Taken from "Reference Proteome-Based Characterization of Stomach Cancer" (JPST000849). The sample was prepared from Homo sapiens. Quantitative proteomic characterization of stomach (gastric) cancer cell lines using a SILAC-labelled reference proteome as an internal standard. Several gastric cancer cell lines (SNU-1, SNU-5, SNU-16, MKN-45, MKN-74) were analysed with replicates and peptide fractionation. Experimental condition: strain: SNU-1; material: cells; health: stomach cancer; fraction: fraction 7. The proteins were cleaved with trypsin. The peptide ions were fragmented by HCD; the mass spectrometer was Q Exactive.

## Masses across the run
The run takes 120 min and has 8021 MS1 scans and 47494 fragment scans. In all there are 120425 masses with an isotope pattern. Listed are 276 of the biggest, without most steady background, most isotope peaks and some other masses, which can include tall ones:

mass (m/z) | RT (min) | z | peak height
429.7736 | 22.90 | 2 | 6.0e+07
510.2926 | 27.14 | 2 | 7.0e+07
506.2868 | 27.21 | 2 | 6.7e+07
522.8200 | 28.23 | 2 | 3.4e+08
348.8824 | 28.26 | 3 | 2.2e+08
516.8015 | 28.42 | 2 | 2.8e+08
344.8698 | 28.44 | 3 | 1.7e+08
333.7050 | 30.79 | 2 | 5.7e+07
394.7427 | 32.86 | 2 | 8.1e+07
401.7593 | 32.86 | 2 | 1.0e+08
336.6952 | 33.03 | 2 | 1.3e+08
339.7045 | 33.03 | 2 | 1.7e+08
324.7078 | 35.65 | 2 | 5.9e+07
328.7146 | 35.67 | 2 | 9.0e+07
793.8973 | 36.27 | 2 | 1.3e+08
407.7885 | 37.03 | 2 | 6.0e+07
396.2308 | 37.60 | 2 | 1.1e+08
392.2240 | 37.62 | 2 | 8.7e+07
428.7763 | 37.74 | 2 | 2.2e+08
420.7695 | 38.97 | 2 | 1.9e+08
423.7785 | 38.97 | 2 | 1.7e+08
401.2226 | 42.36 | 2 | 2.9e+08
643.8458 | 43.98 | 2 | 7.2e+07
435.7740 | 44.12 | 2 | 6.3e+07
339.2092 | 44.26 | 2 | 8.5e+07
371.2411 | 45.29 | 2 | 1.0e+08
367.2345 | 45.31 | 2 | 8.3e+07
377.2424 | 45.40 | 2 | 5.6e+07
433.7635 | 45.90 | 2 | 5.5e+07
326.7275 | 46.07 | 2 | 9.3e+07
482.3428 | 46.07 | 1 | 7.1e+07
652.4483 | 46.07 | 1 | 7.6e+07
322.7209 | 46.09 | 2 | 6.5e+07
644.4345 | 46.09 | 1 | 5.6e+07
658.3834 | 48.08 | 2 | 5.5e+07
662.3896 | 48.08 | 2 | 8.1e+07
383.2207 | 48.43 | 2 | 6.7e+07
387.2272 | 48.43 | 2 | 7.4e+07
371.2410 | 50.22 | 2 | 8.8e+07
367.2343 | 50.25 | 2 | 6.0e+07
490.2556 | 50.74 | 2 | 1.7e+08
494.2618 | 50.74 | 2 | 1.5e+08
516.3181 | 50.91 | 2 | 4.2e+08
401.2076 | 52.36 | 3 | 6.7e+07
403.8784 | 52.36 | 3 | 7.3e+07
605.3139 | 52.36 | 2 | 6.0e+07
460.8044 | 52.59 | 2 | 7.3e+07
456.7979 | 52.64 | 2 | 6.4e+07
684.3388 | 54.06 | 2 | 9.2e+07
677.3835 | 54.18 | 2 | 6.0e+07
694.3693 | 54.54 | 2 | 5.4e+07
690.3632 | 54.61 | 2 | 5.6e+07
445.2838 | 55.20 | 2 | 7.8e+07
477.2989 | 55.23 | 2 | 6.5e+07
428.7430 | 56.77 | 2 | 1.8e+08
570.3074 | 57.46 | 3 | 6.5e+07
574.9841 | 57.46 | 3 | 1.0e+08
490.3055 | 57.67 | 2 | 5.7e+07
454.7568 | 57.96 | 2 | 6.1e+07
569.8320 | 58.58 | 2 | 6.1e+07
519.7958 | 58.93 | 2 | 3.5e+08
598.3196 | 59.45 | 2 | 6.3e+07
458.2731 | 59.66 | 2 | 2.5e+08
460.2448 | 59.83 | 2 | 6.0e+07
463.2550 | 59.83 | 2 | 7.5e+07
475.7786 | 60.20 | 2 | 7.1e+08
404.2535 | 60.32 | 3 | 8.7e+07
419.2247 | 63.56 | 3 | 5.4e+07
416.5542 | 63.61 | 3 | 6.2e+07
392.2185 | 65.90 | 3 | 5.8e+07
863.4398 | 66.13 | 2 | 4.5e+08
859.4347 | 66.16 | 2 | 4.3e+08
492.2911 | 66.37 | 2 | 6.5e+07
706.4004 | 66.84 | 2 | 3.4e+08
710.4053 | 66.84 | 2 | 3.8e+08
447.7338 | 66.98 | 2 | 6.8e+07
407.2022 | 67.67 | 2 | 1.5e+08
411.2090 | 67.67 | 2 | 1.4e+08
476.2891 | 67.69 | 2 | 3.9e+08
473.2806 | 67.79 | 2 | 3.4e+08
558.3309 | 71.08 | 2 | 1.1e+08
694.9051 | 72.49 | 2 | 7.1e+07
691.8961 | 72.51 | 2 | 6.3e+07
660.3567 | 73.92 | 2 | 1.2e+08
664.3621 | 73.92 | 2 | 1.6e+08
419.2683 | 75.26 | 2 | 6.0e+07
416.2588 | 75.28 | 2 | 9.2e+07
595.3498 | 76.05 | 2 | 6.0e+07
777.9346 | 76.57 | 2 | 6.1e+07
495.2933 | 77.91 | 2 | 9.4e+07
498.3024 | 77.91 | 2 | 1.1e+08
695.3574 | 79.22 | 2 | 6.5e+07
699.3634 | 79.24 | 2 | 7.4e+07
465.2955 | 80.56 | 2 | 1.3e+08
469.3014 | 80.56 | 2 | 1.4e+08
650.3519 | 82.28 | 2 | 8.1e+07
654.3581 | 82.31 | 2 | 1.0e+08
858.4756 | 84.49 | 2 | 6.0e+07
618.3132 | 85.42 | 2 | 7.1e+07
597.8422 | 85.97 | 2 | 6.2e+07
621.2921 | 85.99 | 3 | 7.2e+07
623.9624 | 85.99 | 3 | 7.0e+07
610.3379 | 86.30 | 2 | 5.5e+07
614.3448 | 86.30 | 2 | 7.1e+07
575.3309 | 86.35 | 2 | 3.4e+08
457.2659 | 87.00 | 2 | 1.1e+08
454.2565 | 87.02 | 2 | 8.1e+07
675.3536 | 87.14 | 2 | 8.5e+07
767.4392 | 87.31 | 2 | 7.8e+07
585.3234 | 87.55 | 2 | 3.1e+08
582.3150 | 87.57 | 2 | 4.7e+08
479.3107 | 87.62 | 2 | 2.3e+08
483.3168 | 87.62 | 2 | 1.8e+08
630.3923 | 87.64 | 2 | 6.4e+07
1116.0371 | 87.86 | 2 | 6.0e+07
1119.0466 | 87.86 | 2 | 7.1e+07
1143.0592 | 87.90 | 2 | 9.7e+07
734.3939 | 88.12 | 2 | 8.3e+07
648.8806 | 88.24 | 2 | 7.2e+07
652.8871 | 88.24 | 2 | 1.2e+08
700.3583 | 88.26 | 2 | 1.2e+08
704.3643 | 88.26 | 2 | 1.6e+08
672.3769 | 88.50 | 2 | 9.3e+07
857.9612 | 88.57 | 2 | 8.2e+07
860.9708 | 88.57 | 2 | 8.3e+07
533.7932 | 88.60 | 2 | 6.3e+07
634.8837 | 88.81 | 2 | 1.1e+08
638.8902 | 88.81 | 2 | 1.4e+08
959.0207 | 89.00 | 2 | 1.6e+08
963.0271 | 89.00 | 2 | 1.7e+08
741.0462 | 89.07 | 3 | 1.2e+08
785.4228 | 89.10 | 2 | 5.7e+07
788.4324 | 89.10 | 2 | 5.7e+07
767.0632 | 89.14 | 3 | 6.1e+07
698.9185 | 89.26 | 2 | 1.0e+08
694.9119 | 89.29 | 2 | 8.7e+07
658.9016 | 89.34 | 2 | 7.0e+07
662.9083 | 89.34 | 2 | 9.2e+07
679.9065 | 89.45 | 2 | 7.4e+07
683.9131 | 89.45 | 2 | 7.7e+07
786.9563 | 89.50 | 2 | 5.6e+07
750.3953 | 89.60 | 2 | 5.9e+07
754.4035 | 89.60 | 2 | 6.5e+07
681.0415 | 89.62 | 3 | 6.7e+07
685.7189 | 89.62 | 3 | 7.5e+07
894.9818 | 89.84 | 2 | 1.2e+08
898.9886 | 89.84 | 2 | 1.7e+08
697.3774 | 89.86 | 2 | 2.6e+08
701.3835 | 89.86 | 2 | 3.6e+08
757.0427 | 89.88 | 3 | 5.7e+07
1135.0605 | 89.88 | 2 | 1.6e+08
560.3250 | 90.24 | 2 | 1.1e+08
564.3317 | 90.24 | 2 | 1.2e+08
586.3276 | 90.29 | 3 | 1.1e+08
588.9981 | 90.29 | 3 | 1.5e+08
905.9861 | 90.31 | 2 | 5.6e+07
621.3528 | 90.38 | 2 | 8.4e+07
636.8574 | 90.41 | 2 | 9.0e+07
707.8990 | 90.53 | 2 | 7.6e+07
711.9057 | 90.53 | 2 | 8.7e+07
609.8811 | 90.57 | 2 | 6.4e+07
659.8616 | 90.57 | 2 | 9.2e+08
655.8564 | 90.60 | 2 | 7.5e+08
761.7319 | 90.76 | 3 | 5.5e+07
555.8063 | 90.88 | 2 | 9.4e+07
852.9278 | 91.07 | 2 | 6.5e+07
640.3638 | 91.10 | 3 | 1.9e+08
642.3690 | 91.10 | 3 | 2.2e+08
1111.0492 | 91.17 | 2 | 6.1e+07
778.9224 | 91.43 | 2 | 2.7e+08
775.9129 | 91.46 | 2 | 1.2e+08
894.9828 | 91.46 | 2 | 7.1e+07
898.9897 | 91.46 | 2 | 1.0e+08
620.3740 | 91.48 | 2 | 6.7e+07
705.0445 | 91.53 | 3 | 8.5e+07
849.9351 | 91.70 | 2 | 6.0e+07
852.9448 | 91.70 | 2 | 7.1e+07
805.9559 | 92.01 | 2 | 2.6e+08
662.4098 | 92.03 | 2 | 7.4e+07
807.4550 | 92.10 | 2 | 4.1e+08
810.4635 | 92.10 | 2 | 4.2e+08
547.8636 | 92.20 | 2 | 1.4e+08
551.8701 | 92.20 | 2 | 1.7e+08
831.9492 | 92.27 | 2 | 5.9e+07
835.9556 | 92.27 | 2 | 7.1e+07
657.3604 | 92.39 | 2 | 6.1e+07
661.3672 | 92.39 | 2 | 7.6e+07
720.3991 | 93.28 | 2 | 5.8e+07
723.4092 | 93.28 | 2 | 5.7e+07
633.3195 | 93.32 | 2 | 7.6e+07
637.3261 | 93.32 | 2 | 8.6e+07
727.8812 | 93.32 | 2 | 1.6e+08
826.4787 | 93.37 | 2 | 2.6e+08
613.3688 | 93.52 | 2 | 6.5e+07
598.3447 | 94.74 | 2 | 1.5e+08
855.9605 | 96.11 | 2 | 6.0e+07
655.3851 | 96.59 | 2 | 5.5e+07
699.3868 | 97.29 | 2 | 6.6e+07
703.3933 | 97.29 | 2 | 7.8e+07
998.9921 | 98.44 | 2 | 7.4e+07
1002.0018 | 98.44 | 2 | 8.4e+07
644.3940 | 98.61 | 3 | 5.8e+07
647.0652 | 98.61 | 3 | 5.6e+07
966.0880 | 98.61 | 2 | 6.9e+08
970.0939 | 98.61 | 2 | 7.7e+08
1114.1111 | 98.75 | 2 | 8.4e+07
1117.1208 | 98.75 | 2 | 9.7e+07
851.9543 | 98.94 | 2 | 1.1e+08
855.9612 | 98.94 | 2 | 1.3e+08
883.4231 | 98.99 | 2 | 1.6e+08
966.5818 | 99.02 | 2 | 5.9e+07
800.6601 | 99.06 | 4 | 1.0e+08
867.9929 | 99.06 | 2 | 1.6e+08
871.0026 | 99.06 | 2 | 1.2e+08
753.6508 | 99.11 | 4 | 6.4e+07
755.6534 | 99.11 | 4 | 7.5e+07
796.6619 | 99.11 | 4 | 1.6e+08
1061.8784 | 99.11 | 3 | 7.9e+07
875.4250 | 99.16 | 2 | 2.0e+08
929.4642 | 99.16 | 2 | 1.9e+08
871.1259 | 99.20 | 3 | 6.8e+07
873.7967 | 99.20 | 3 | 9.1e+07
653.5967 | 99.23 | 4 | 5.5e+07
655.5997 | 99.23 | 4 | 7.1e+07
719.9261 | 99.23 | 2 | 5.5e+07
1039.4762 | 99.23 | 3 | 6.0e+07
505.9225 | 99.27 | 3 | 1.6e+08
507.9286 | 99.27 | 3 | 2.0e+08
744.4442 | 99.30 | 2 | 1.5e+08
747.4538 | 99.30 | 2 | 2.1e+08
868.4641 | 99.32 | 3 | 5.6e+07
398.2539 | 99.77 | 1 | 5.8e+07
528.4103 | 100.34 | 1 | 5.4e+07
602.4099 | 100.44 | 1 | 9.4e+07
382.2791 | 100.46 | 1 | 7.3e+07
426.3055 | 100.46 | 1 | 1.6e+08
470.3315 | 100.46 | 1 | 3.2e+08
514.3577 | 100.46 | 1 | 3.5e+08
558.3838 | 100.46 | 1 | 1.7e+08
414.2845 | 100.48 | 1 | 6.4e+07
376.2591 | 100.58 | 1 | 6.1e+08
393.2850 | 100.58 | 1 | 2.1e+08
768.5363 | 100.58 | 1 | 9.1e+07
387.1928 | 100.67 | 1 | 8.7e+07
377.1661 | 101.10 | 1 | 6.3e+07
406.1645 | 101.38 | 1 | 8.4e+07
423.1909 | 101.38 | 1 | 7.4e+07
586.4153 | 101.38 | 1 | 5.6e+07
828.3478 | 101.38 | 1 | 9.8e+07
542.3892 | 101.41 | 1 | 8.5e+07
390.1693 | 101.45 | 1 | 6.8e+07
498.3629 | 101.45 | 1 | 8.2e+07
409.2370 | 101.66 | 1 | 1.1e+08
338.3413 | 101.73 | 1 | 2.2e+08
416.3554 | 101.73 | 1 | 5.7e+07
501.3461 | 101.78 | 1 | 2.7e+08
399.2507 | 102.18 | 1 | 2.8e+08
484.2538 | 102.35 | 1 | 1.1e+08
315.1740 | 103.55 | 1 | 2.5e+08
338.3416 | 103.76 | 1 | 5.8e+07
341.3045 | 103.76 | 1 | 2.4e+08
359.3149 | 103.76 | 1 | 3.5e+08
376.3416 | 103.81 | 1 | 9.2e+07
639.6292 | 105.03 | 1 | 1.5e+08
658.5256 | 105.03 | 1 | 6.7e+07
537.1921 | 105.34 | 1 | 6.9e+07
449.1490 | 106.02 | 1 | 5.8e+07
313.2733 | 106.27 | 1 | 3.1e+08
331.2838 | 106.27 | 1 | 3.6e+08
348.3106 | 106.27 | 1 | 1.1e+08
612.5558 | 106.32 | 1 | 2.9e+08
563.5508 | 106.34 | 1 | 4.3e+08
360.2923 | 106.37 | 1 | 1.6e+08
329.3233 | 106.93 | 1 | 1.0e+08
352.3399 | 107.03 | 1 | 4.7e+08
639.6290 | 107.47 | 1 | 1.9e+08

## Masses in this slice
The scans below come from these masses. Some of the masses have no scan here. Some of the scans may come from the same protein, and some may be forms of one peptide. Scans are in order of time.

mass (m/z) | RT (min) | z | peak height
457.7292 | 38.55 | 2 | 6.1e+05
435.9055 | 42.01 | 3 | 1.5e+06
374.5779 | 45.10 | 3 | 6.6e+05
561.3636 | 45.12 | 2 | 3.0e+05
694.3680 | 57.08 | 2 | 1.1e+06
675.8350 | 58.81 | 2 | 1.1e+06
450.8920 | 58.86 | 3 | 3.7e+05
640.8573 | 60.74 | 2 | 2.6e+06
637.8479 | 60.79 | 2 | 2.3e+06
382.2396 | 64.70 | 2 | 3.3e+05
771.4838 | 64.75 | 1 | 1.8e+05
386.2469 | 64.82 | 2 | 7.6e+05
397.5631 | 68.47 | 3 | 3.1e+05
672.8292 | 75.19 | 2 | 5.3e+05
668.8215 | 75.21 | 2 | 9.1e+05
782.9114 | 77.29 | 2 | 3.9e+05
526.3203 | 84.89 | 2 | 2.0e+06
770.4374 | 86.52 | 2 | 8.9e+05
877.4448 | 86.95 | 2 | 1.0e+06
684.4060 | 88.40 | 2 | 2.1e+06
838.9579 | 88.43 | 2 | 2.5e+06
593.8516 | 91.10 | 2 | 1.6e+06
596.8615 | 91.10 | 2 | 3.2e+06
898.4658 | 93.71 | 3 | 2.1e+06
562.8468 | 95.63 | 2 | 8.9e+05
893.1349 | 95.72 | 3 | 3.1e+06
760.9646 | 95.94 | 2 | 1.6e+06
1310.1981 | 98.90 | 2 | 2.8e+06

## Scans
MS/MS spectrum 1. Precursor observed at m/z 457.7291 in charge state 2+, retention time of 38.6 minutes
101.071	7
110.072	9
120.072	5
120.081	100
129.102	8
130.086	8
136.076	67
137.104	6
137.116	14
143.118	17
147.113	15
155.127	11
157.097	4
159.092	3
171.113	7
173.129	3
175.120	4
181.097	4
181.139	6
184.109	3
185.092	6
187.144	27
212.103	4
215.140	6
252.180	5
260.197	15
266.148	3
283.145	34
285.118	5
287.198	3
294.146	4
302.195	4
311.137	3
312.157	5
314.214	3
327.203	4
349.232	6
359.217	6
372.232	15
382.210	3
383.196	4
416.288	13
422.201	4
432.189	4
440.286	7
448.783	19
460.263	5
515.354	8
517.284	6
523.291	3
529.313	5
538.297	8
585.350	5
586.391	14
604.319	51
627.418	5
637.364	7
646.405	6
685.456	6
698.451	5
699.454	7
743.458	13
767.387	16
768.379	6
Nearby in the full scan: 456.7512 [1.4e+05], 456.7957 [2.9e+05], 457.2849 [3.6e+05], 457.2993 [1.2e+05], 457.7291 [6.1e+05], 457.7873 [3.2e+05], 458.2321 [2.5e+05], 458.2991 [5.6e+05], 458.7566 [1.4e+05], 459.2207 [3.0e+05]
Peak annotations:
ion	m/z
y1	155.127
y2	302.195
y3	359.217
y4	460.263
y5	517.284
y6	604.319
y7	767.387
b2	311.137
y1-H2O	137.116
y6-NH3++	294.146
a2	283.145
imm(F)	120.081
imm(Y)	136.076
Call: FYSGTGFK(+8.01) (0.99)
Source protein: V-type proton ATPase 116 kDa subunit a 1 (ATP6V0A1, Q93050)

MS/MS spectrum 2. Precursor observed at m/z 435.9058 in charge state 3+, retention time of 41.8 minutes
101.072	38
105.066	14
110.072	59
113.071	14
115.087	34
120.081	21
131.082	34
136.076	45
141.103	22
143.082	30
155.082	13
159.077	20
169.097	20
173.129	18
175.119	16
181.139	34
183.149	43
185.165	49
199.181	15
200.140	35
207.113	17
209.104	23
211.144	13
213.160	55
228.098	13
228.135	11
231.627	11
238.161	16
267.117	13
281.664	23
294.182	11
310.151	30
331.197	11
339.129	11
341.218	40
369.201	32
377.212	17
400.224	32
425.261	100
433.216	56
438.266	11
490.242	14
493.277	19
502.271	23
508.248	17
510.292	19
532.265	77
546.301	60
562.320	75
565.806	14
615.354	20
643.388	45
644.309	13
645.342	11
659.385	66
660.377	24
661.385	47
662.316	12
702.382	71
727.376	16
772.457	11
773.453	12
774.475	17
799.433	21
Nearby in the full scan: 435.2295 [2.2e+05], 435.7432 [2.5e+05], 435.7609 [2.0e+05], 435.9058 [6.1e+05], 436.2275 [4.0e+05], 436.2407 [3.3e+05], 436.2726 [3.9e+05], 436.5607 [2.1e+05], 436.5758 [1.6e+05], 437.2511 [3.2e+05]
Peak annotations: -
Call: no confident match

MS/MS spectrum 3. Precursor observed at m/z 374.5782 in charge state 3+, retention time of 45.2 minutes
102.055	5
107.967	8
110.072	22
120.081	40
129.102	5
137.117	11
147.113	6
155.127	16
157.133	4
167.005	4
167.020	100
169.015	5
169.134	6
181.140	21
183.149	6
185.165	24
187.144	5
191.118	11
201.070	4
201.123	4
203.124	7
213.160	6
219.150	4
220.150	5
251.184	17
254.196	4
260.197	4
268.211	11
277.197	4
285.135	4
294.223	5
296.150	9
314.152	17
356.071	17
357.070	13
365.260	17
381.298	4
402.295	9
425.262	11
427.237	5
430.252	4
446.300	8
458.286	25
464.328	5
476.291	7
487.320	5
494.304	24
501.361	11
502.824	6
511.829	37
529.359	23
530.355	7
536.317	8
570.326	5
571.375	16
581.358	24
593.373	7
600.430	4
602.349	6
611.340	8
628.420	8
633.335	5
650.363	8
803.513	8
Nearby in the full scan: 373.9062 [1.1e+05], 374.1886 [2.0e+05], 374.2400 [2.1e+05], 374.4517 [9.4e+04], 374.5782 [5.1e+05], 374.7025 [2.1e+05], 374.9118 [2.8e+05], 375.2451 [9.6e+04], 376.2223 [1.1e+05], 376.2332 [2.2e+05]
Peak annotations:
ion	m/z
y1	181.140
y2	294.223
y3	365.260
y4	494.304
y5	593.373
y7	803.513
y9++	511.829
b5	529.359
b6	628.420
y2-NH3	277.197
y4-H2O	476.291
y9-H2O++	502.824
a2	129.102
a5	501.361
a6	600.430
imm(E)	102.055
Call: VGR(+6.02)PIVEALR(+6.02) (0.99)
Source protein: Gem-associated protein 4 (GEMIN4, P57678)

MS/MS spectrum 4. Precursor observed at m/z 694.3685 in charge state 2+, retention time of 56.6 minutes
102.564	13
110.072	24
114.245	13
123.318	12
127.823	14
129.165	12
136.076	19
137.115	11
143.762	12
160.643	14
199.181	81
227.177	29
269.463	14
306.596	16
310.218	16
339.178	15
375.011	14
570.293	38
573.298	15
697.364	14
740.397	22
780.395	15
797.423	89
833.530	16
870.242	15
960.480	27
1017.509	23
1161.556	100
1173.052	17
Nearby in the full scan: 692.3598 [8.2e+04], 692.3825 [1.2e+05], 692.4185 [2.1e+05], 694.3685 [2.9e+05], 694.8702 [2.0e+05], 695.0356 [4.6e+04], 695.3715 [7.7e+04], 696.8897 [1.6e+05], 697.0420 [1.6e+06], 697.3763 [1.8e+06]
Peak annotations:
ion	m/z
y6	570.293
y8	740.397
y9	797.423
y10	960.480
y11	1017.509
y13	1161.556
b2	227.177
y9-NH3	780.395
b6-H2O	573.298
a2	199.181
imm(Y)	136.076
Call: LLGSGYGGLTGGSSR(+6.02) (0.90)
Source protein: CLIP-associating protein 1 (CLASP1, Q7Z460)

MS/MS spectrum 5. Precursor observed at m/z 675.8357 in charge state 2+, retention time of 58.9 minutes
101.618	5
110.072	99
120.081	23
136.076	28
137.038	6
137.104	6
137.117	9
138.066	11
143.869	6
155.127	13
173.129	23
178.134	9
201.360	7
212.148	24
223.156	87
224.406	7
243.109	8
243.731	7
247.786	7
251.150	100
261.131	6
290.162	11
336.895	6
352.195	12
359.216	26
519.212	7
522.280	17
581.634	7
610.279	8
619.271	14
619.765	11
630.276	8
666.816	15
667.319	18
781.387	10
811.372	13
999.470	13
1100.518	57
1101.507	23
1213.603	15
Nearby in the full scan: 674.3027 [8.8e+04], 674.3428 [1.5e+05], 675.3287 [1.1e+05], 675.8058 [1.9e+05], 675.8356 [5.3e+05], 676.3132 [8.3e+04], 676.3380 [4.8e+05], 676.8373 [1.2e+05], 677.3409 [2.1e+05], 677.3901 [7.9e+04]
Peak annotations:
ion	m/z
y1	155.127
y2	212.148
y3	359.216
y4	522.280
y9	999.470
y10	1100.518
y11	1213.603
b2	251.150
b3	352.195
y1-H2O	137.117
b8-H2O	811.372
a2	223.156
p-NH3++	667.319
imm(H)	110.072
imm(F)	120.081
imm(Y)	136.076
Call: HLTSMATSYFGK(+8.01) (0.99)
Source protein: Golgi apparatus membrane protein TVP23 homolog B (TVP23B, Q9NYZ1) (or a close relative)

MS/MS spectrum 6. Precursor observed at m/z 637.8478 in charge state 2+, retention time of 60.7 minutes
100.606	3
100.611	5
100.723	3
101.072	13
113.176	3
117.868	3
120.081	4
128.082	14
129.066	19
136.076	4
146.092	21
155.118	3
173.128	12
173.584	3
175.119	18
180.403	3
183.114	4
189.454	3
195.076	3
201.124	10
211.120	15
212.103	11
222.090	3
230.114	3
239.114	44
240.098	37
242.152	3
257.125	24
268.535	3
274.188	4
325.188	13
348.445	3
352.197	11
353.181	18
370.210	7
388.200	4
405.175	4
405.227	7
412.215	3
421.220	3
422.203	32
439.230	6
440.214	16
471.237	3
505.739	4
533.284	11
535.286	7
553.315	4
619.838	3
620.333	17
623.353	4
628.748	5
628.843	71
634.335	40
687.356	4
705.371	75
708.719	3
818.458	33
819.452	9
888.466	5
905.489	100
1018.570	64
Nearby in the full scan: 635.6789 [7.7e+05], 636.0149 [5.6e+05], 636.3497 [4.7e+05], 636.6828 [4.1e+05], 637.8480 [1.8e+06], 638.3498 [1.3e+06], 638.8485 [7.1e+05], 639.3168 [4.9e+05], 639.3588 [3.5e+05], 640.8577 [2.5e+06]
Peak annotations:
ion	m/z
y1	175.119
y2	274.188
y3	405.227
y4	533.284
y5	634.335
y6	705.371
y7	818.458
y8	905.489
y9	1018.570
b2	257.125
b3	370.210
y3-NH3	388.200
y6-H2O	687.356
y8-NH3	888.466
b2-H2O	239.114
b2-NH3	240.098
b3-H2O	352.197
b3-NH3	353.181
b4-H2O	439.230
b4-NH3	440.214
b6-H2O	623.353
a1	101.072
p-H2O++	628.843
IS-CO internal	173.128
IS-H2O internal	183.114
IS internal	201.124
TQ-H2O internal	212.103
TQ internal	230.114
QI internal	242.152
Call: QQISLATQMVR (0.99)
Source protein: T-complex protein 1 subunit epsilon (CCT5, P48643)

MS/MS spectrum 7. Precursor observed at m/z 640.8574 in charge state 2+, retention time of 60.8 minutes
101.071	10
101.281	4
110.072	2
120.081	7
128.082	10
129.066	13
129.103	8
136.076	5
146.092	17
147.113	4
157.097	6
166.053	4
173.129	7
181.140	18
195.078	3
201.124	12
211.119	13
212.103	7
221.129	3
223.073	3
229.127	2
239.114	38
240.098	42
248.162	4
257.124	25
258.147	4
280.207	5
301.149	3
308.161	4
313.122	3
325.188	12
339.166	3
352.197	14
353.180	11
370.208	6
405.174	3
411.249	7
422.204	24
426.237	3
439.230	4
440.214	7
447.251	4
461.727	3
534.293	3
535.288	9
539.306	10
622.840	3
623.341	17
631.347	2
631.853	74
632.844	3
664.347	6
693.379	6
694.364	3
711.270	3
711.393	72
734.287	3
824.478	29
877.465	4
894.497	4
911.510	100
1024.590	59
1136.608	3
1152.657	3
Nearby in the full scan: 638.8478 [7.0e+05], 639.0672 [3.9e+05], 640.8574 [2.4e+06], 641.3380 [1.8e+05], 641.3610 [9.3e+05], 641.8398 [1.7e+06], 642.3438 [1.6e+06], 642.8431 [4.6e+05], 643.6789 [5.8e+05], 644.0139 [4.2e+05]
Compared with scan 6, the neutral mass is about 6.02 Da heavier. Recurring here: that scan's b2 and b3. Moved by the same mass: that scan's y1 to 181.140, y2 to 280.207, y3 to 411.249, y4 to 539.306, y6 to 711.393.
Peak annotations:
ion	m/z
y1	181.140
y2	280.207
y3	411.249
y4	539.306
y6	711.393
y7	824.478
y8	911.510
y9	1024.590
y10	1152.657
b2	257.124
b3	370.208
y6-H2O	693.379
y6-NH3	694.364
y8-H2O++	447.251
b2-H2O	239.114
b2-NH3	240.098
b3-H2O	352.197
b3-NH3	353.180
b4-H2O	439.230
b4-NH3	440.214
a1	101.071
a2	229.127
p-H2O++	631.853
IS-CO internal	173.129
IS internal	201.124
ATQ internal	301.149
Call: QQISLATQMVR(+6.02) (0.99)
Source protein: T-complex protein 1 subunit epsilon (CCT5, P48643)

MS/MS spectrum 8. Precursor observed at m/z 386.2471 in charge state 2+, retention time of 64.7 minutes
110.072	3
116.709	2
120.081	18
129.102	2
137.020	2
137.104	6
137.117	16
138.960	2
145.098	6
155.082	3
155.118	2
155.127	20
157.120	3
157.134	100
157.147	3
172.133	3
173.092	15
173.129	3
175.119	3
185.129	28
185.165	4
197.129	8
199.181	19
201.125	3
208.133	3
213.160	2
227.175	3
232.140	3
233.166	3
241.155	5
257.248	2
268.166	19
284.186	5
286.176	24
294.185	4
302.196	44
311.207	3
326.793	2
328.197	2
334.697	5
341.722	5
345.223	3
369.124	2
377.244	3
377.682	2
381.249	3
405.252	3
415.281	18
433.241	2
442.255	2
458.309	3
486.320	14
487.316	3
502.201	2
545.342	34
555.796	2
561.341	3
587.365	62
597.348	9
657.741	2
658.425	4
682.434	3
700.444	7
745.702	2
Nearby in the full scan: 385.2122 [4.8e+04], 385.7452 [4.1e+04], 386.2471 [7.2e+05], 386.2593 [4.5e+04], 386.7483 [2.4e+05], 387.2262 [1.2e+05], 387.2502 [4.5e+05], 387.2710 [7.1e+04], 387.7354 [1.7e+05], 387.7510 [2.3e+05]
Peak annotations:
ion	m/z
y1	155.127
y2	302.196
y3	415.281
y4	486.320
y5	587.365
y5++	294.185
y6	700.444
b2	185.129
b3	286.176
y1-H2O	137.117
y2-H2O	284.186
y6-H2O	682.434
y6-H2O++	341.722
b3-H2O	268.166
a2	157.134
p-H2O++	377.244
TA-CO internal	145.098
TA-H2O internal	155.082
TA internal	173.092
imm(F)	120.081
Call: ALTALFK(+8.01) (0.99)
Source protein: Ataxin-10 (ATXN10, Q9UBB4)

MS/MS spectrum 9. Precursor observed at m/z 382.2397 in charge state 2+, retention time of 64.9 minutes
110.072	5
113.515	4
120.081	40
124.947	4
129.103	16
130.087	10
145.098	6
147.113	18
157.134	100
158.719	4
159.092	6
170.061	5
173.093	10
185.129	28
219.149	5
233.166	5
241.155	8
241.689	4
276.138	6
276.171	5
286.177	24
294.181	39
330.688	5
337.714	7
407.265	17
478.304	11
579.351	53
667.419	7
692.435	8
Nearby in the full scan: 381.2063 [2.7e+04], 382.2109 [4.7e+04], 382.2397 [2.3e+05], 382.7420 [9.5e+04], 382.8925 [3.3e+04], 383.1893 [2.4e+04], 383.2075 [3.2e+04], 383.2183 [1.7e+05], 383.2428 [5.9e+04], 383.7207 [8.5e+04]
Against scan 8, the neutral mass is about 8.01 Da lighter. Recurring here: scan 8's b2 and b3. Moved by the same mass: scan 8's y1 to 147.113, y2 to 294.181, y3 to 407.265, y4 to 478.304, y5 to 579.351.
Peak annotations:
ion	m/z
y1	147.113
y2	294.181
y3	407.265
y4	478.304
y5	579.351
y6	692.435
b2	185.129
b3	286.177
y1-H2O	129.103
y1-NH3	130.087
y2-H2O	276.171
y6-H2O++	337.714
a2	157.134
TA-CO internal	145.098
TA internal	173.093
imm(F)	120.081
Call: ALTALFK (0.99)
Source protein: Ataxin-10 (ATXN10, Q9UBB4)

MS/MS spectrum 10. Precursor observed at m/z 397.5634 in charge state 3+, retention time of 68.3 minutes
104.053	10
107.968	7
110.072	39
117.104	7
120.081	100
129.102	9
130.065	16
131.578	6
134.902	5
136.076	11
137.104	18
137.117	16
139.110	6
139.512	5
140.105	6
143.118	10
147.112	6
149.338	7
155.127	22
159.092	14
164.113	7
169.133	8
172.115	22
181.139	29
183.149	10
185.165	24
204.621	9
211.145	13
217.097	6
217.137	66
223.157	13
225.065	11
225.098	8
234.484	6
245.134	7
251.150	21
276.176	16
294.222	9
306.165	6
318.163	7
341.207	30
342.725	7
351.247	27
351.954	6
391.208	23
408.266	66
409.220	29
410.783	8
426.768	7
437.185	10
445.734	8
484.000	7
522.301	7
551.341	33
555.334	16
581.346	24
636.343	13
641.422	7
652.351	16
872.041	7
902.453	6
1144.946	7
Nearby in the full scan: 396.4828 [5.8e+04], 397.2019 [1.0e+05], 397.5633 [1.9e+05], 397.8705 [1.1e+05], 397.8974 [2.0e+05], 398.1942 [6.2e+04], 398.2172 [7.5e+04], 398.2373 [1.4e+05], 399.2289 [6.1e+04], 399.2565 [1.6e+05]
Peak annotations:
ion	m/z
y1	181.139
y2	294.222
y3	351.247
y4	408.266
y5	555.334
b2	251.150
b4	409.220
b5	522.301
b6	636.343
y1-NH3	164.113
y6-NH3	652.351
b4-H2O	391.208
a2	223.157
imm(H)	110.072
imm(F)	120.081
Call: HLGTLNFGGIR(+6.02) (0.99)
Source protein: V-type proton ATPase 116 kDa subunit a 1 (ATP6V0A1, Q93050)

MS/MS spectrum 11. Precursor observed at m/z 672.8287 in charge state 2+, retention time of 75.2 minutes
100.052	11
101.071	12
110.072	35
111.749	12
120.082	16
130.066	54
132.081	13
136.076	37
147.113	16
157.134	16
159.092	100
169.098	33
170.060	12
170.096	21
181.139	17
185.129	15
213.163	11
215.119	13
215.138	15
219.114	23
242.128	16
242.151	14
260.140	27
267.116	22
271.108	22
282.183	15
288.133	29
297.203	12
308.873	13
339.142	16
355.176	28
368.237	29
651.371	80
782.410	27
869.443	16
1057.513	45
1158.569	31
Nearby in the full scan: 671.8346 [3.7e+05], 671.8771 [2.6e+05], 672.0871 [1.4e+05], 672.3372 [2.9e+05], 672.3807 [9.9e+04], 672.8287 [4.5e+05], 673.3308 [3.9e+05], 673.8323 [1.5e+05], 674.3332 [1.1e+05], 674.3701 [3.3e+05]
Peak annotations:
ion	m/z
y3	297.203
y4	368.237
y6	651.371
y7	782.410
y8	869.443
y10	1057.513
y11	1158.569
b2	288.133
a2	260.140
PWA internal	355.176
imm(W)	159.092
Call: WTSTSMPWAAAK(+8.01) (0.99)
Source protein: Isoaspartyl peptidase/L-asparaginase (ASRGL1, Q7L266)

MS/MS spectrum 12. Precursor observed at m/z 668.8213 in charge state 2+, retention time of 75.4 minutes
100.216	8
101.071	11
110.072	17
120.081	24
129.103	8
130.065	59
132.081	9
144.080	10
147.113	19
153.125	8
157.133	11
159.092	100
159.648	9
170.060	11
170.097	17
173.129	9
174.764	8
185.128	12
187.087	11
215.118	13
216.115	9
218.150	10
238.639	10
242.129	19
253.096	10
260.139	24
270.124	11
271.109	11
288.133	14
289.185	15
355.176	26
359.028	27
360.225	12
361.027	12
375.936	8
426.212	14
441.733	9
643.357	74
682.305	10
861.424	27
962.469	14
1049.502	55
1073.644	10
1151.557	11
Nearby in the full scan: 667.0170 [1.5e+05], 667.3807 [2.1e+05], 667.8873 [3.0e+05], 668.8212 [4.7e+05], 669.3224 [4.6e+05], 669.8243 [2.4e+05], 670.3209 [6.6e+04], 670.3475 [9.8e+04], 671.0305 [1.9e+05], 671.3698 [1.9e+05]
Relative to scan 11, the neutral mass is about 8.01 Da lighter. Shared peaks include that scan's b2. Shifted by that mass: scan 11's y3 to 289.185, y4 to 360.225, y6 to 643.357, y8 to 861.424, y10 to 1049.502.
Peak annotations:
ion	m/z
y1	147.113
y2	218.150
y3	289.185
y4	360.225
y6	643.357
y8	861.424
y9	962.469
y10	1049.502
b2	288.133
y1-H2O	129.103
b2-H2O	270.124
a2	260.139
PWA internal	355.176
PWAA internal	426.212
imm(W)	159.092
Call: WTSTSMPWAAAK (0.99)
Source protein: Isoaspartyl peptidase/L-asparaginase (ASRGL1, Q7L266)

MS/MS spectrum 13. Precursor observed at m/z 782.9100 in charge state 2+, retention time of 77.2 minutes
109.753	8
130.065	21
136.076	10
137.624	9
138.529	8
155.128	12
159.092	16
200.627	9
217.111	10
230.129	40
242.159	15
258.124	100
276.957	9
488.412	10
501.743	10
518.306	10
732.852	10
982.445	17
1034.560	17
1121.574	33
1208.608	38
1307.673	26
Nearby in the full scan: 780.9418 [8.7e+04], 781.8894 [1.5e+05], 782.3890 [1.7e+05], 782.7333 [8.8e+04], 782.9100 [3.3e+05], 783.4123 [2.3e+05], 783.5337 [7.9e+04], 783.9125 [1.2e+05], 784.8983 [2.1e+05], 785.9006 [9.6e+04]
Peak annotations:
ion	m/z
y1	155.128
y2	242.159
y4	518.306
y10	1034.560
y11	1121.574
y12	1208.608
y13	1307.673
b2	258.124
a2	230.129
imm(Y)	136.076
imm(W)	159.092
Call: WAVSSGSSTALLYSK(+8.01) (0.99)
Source protein: Transcription intermediary factor 1-alpha (TRIM24, O15164)

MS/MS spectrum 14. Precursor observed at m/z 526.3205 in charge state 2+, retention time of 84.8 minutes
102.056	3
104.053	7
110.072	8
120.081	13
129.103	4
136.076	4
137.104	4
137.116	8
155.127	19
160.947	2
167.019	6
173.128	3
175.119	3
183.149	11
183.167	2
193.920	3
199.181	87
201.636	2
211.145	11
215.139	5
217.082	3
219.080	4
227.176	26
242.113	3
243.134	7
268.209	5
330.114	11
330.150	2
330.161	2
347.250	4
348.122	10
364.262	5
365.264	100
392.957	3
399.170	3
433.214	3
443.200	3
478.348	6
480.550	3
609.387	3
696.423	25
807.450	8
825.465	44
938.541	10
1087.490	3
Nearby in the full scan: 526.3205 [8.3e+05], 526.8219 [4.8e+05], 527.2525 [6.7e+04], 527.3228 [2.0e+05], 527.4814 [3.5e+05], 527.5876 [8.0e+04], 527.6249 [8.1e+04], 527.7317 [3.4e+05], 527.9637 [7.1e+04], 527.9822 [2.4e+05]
Peak annotations:
ion	m/z
y1	155.127
y2	268.209
y3	365.264
y4	478.348
y5	609.387
y6	696.423
y7	825.465
y8	938.541
b2	227.176
y1-H2O	137.116
y3-H2O	347.250
y7-H2O	807.450
a2	199.181
IP-CO internal	183.149
IP internal	211.145
LE-CO internal	215.139
ES internal	217.082
SM internal	219.080
LE internal	243.134
ESM-H2O internal	330.114
ESM internal	348.122
imm(E)	102.056
imm(M)	104.053
Call: LLESMIPIK(+8.01) (0.99)
Source protein: Protein YIPF3 (YIPF3, Q9GZM5)

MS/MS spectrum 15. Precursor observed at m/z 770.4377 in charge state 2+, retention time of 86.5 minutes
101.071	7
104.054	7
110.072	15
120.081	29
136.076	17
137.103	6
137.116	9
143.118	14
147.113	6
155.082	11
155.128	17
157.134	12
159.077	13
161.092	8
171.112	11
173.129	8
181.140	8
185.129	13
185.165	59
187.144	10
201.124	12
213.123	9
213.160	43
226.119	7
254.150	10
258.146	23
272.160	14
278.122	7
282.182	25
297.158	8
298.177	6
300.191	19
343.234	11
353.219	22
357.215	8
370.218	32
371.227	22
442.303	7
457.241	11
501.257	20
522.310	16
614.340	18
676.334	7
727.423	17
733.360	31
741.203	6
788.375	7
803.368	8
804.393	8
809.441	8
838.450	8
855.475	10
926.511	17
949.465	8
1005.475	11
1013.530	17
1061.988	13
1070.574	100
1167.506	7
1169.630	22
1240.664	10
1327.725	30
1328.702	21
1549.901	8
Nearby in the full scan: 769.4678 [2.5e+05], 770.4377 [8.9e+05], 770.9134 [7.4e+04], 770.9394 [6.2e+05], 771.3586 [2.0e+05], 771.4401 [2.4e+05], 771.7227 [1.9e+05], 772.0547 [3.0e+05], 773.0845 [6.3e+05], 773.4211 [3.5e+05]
Peak annotations:
ion	m/z
y1	155.128
y3	370.218
y4	501.257
y6	727.423
y7	855.475
y8	926.511
y10	1070.574
y11	1169.630
y12	1240.664
y13	1327.725
b2	213.160
b3	300.191
b4	371.227
b7	614.340
y1-H2O	137.116
y7-NH3	838.450
b3-H2O	282.182
b4-H2O	353.219
a2	185.165
a4	343.234
AV-CO internal	143.118
SA internal	159.077
AV internal	171.112
LS-CO internal	173.129
LS internal	201.124
LSA-H2O internal	254.150
SAV internal	258.146
LSA internal	272.160
imm(Q)	101.071
imm(M)	104.054
Call: VLSAVGSAQLLMSQK(+8.01) (0.99)
Source protein: Disks large-associated protein 4 (DLGAP4, Q9Y2H0)

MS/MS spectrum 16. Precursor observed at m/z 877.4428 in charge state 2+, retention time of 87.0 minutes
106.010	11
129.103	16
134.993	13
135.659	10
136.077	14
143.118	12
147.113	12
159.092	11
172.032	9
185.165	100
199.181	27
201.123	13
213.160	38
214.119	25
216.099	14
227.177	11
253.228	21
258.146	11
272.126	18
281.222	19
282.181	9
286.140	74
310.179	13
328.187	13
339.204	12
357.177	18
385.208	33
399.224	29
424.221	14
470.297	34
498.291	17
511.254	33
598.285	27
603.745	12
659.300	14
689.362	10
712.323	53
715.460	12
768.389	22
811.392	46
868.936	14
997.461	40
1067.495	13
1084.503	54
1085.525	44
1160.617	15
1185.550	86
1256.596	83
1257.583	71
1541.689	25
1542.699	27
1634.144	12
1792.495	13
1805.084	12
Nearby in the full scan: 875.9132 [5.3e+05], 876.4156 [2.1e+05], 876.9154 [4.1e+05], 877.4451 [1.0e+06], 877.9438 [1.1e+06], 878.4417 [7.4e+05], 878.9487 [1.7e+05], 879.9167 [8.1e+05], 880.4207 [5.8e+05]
Peak annotations:
ion	m/z
y1	147.113
y2	310.179
y3	424.221
y4	511.254
y5	598.285
y6	712.323
y7	811.392
y8	997.461
y9	1084.503
y10	1185.550
y11	1256.596
b2	213.160
b3	328.187
b4	385.208
b5	498.291
y1-H2O	129.103
y9-NH3	1067.495
a2	185.165
a5	470.297
p-NH3++	868.936
VN internal	214.119
VDG internal	272.126
DGL internal	286.140
DGLA internal	357.177
imm(Y)	136.077
imm(W)	159.092
Call: LVDGLATSWVNSSNYK (0.99)
Source protein: CLIP-associating protein 1 (CLASP1, Q7Z460)

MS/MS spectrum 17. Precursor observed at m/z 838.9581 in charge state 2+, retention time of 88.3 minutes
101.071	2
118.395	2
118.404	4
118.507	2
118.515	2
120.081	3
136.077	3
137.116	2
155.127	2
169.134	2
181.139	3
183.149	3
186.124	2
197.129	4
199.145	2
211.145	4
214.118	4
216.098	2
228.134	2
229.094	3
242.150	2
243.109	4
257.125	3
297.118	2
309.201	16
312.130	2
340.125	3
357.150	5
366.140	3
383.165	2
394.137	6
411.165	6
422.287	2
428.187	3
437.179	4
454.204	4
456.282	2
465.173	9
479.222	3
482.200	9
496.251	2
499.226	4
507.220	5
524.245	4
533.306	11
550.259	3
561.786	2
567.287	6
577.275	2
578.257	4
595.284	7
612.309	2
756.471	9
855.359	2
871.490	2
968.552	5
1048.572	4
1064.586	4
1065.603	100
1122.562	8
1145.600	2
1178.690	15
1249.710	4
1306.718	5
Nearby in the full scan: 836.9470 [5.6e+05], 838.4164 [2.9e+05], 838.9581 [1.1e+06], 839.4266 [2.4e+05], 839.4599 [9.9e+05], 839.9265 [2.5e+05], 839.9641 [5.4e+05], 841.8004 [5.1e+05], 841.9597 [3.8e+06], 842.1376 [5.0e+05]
Peak annotations:
ion	m/z
y1	181.139
y6	756.471
y7	871.490
y8	968.552
y9	1065.603
y9++	533.306
y10	1178.690
b3	257.125
b5	428.187
b6	499.226
b7	612.309
y9-NH3	1048.572
b5-NH3	411.165
b6-NH3	482.200
b7-NH3	595.284
LP-CO internal	183.149
LP internal	211.145
NN internal	229.094
GAL internal	242.150
NGA internal	243.109
ANNG internal	357.150
imm(Y)	136.077
Call: AANNGALPPDLSYIVR(+6.02) (0.98)
Source protein: Cytochrome c1, heme protein, mitochondrial (CYC1, P08574)

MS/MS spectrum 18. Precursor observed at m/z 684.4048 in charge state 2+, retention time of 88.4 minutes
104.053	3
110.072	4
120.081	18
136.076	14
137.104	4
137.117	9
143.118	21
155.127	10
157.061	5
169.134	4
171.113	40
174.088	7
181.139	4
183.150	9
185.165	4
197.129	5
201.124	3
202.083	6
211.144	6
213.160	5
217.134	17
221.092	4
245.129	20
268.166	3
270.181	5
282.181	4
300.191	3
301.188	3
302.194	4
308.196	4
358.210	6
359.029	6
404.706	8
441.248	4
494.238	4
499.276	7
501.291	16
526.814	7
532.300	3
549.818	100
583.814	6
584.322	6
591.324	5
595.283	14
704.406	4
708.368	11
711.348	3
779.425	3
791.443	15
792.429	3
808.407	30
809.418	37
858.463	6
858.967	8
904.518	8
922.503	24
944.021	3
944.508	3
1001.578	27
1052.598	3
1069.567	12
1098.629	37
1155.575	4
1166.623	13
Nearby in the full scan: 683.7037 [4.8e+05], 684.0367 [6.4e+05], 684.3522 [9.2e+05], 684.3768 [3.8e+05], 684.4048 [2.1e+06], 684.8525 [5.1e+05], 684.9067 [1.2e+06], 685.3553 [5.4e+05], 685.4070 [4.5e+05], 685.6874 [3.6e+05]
Peak annotations:
ion	m/z
y1	155.127
y2	302.194
y5	591.324
y6	704.406
y7	791.443
y8	904.518
y9	1001.578
y9++	501.291
y10	1098.629
y10++	549.818
b2	171.113
b3	270.181
y1-H2O	137.117
a2	143.118
VP-CO internal	169.134
PI-CO internal	183.150
VP internal	197.129
IS internal	201.124
PI internal	211.144
PPI internal	308.196
imm(F)	120.081
Call: AVVPPISLSTTFK(+8.01) (0.99)
Source protein: Cystathionine gamma-lyase (CTH, P32929)

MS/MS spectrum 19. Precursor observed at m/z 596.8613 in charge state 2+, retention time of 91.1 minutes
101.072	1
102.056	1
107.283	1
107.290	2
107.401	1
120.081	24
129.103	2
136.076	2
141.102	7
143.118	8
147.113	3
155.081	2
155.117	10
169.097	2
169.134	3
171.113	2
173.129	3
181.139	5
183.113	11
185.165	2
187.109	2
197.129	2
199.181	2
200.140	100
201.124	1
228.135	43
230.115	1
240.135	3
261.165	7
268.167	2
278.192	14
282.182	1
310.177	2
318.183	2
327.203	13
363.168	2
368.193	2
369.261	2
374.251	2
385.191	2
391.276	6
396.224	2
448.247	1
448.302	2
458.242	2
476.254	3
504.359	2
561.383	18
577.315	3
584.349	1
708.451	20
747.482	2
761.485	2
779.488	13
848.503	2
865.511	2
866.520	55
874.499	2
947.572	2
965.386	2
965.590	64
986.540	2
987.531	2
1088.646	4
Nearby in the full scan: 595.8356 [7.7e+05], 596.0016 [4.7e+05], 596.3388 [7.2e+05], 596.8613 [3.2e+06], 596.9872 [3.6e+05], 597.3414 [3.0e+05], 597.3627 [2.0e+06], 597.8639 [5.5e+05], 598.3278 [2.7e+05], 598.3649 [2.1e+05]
Peak annotations:
ion	m/z
y1	181.139
y2	278.192
y3	391.276
y4	504.359
y5	561.383
y6	708.451
y7	779.488
y8	866.520
y9	965.590
b2	228.135
b3	327.203
y2-NH3	261.165
y3-NH3	374.251
y8-H2O	848.503
y9-H2O	947.572
b3-NH3	310.177
b4-H2O	396.224
a2	200.140
GI-CO internal	143.118
VS-H2O internal	169.097
GI internal	171.113
VS internal	187.109
FGI internal	318.183
SAFG internal	363.168
imm(F)	120.081
Call: NIVSAFGIIPR(+6.02) (0.99)
Source protein: Pseudouridylate synthase 7 homolog (PUS7, Q96PZ0)

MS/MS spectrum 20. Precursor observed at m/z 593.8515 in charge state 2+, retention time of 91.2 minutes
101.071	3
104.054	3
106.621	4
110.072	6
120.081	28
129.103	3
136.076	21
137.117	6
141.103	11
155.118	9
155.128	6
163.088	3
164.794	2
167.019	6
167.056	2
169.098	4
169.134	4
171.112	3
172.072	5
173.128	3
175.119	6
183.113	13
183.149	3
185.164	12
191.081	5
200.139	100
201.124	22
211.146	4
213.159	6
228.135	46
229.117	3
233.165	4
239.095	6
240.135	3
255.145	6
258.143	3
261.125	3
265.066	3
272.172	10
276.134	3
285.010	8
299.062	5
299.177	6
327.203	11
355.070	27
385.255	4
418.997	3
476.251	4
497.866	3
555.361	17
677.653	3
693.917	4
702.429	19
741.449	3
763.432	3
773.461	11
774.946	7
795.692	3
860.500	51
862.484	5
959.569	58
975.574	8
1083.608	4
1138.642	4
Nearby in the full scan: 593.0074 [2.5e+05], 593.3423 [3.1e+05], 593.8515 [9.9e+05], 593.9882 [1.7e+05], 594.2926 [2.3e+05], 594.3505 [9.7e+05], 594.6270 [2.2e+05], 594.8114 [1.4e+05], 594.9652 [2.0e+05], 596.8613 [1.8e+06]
Relative to scan 19, this peptide measures about 6.02 Da lighter. The peaks in common include that scan's b2 and b3. Moved by the same mass: that scan's y1 to 175.119, y2 to 272.172, y3 to 385.255, y5 to 555.361, y6 to 702.429.
Peak annotations:
ion	m/z
y1	175.119
y2	272.172
y3	385.255
y5	555.361
y6	702.429
y7	773.461
y8	860.500
y9	959.569
b2	228.135
b3	327.203
y2-NH3	255.145
a2	200.139
GI internal	171.112
IP-CO internal	183.149
IV-CO internal	185.164
IP internal	211.146
IV internal	213.159
VSA-H2O internal	240.135
VSA internal	258.143
AFG internal	276.134
imm(F)	120.081
Call: NIVSAFGIIPR (0.99)
Source protein: Pseudouridylate synthase 7 homolog (PUS7, Q96PZ0)

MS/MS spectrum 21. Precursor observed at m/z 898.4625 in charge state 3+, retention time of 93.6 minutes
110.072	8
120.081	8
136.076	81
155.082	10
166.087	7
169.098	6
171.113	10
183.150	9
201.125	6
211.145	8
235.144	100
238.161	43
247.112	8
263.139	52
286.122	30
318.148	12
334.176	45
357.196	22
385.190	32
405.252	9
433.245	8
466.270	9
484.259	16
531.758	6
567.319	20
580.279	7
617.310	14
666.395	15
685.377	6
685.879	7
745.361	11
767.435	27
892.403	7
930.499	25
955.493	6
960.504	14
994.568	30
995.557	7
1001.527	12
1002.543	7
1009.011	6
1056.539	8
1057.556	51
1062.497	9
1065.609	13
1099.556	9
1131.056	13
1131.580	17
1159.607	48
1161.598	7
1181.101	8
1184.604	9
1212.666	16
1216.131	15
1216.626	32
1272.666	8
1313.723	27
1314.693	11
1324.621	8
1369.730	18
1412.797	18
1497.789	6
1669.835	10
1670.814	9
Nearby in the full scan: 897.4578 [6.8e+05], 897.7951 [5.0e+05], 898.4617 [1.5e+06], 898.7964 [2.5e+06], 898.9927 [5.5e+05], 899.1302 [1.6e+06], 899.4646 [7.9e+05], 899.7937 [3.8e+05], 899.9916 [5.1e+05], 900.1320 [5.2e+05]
Peak annotations:
ion	m/z
y2	238.161
y4	466.270
y5	567.319
y6	666.395
y7	767.435
y8	930.499
y9	1001.527
y11	1159.607
y12	1272.666
y13	1369.730
y13++	685.377
y14	1497.789
y16	1669.835
y18++	960.504
y19++	1009.011
y20++	1057.556
y21++	1131.056
y23++	1216.131
b2	263.139
b3	334.176
b4	433.245
b5	580.279
b12	1324.621
a2	235.144
a4	405.252
VA internal	171.113
PL-CO internal	183.150
TV internal	201.125
PL internal	211.145
VM(+15.99) internal	247.112
AVM(+15.99) internal	318.148
imm(H)	110.072
imm(Y)	136.076
y13++ isotope	685.879
y23++ isotope	1216.626
Call: YVAVM(+15.99)PPHIGDQPLTGAYTVTLDGR(+6.02) (0.99)
Source protein: Flavin reductase (NADPH) (BLVRB, P30043)

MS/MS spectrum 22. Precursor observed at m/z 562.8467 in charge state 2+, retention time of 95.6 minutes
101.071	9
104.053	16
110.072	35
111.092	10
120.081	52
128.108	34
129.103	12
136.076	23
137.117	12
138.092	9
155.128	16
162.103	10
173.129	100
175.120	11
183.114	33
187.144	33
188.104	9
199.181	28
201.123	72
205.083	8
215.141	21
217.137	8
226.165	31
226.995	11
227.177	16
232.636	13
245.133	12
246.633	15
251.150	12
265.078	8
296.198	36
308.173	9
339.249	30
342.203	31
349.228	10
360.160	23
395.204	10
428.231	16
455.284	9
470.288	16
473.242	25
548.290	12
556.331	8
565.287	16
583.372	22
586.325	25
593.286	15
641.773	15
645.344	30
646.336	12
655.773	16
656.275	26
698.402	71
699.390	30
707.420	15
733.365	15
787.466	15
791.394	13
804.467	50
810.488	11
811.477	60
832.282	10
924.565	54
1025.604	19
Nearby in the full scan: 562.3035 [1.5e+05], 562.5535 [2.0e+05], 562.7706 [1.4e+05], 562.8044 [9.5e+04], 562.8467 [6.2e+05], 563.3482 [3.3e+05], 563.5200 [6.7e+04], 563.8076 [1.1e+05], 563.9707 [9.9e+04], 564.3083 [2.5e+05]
Peak annotations:
ion	m/z
y1	155.128
y2	226.165
y3	339.249
y4	470.288
y5	583.372
y6	698.402
y7	811.477
y8	924.565
y9	1025.604
b2	201.123
y1-H2O	137.117
b2-H2O	183.114
b3-H2O	296.198
a2	173.129
LLD internal	342.203
DLM internal	360.160
LLDL internal	455.284
LDLM internal	473.242
imm(M)	104.053
Call: VTLLDLMIAK(+8.01) (0.99)
Source protein: Ataxin-10 (ATXN10, Q9UBB4)

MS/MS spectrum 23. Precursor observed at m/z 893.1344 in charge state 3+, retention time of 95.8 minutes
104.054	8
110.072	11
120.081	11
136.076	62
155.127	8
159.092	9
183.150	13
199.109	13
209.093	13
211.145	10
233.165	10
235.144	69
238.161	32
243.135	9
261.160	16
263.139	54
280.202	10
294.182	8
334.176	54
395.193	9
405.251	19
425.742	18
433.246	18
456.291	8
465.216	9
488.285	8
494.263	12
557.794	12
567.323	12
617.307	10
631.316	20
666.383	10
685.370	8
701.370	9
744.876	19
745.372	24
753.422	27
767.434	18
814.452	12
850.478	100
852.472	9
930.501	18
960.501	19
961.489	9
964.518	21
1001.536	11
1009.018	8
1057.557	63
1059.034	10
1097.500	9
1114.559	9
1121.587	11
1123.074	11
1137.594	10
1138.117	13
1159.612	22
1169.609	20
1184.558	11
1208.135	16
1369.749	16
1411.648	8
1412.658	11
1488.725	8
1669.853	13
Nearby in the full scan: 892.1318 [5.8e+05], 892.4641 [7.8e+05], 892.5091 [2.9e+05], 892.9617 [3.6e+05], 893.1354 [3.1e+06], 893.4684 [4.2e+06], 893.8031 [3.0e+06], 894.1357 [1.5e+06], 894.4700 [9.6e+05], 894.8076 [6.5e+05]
Against scan 21, this peptide measures about 15.98 Da lighter. Shared peaks include that scan's y9, y11, y13, y13++, y16, y18++, y19++ and y20++. Moved by the same mass, divided by the ion's charge: that scan's y21++ to 1123.074, y23++ to 1208.135.
Peak annotations:
ion	m/z
y2	238.161
y5	567.323
y6	666.383
y7	767.434
y8	930.501
y9	1001.536
y11	1159.612
y13	1369.749
y13++	685.370
y16	1669.853
y18++	960.501
y19++	1009.018
y20++	1057.557
y21++	1123.074
y23++	1208.135
b2	263.139
b3	334.176
b4	433.246
y21-NH3++	1114.559
a2	235.144
a4	405.251
PL-CO internal	183.150
PL internal	211.145
PPHIGD internal	617.307
imm(M)	104.054
imm(H)	110.072
imm(Y)	136.076
Call: YVAVMPPHIGDQPLTGAYTVTLDGR(+6.02) (0.99)
Source protein: Flavin reductase (NADPH) (BLVRB, P30043)

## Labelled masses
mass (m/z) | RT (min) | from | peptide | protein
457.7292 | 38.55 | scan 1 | FYSGTGFK(+8.01) | ATP6V0A1
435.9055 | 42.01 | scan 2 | not assigned | -
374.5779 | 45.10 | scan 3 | VGR(+6.02)PIVEALR(+6.02) | GEMIN4
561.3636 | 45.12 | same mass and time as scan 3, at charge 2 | VGR(+6.02)PIVEALR(+6.02) | GEMIN4
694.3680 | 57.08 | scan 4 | LLGSGYGGLTGGSSR(+6.02) | CLASP1
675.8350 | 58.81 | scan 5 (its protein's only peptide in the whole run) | HLTSMATSYFGK(+8.01) | TVP23B (or a close relative) (rests on one peptide)
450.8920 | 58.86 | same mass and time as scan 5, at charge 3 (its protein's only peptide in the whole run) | HLTSMATSYFGK(+8.01) | TVP23B (or a close relative) (rests on one peptide)
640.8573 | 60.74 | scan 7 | QQISLATQMVR(+6.02) | CCT5
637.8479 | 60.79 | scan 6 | QQISLATQMVR | CCT5
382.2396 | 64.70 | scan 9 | ALTALFK | ATXN10
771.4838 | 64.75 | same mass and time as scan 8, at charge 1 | ALTALFK(+8.01) | ATXN10
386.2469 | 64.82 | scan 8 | ALTALFK(+8.01) | ATXN10
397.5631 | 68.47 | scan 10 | HLGTLNFGGIR(+6.02) | ATP6V0A1
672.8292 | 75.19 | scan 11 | WTSTSMPWAAAK(+8.01) | ASRGL1
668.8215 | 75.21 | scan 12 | WTSTSMPWAAAK | ASRGL1
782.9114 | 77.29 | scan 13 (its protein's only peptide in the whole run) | WAVSSGSSTALLYSK(+8.01) | TRIM24 (rests on one peptide)
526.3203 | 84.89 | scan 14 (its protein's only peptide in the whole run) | LLESMIPIK(+8.01) | YIPF3 (rests on one peptide)
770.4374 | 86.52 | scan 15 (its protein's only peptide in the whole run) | VLSAVGSAQLLMSQK(+8.01) | DLGAP4 (rests on one peptide)
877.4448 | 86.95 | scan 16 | LVDGLATSWVNSSNYK | CLASP1
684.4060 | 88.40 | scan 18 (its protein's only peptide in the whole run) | AVVPPISLSTTFK(+8.01) | CTH (rests on one peptide)
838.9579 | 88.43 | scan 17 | AANNGALPPDLSYIVR(+6.02) | CYC1
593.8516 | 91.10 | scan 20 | NIVSAFGIIPR | PUS7
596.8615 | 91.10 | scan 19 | NIVSAFGIIPR(+6.02) | PUS7
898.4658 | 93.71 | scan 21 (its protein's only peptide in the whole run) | YVAVM(+15.99)PPHIGDQPLTGAYTVTLDGR(+6.02) | BLVRB (rests on one peptide)
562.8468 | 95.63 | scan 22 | VTLLDLMIAK(+8.01) | ATXN10
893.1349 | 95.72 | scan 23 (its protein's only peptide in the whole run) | YVAVMPPHIGDQPLTGAYTVTLDGR(+6.02) | BLVRB (rests on one peptide)
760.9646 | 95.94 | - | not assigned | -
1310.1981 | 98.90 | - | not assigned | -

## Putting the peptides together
- Scans 1 and 10: 2 peptides of V-type proton ATPase 116 kDa subunit a 1 (ATP6V0A1, Q93050). These scans cover residues 667-677 and 814-821 of its 837 residues.
- Scans 4 and 16: 2 peptides of CLIP-associating protein 1 (CLASP1, Q7Z460). These scans cover residues 50-65 and 692-706 of its 1538 residues.
- Scans 8, 9 and 22: 2 peptides of Ataxin-10 (ATXN10, Q9UBB4). These scans cover residues 28-34 and 244-253 of its 475 residues.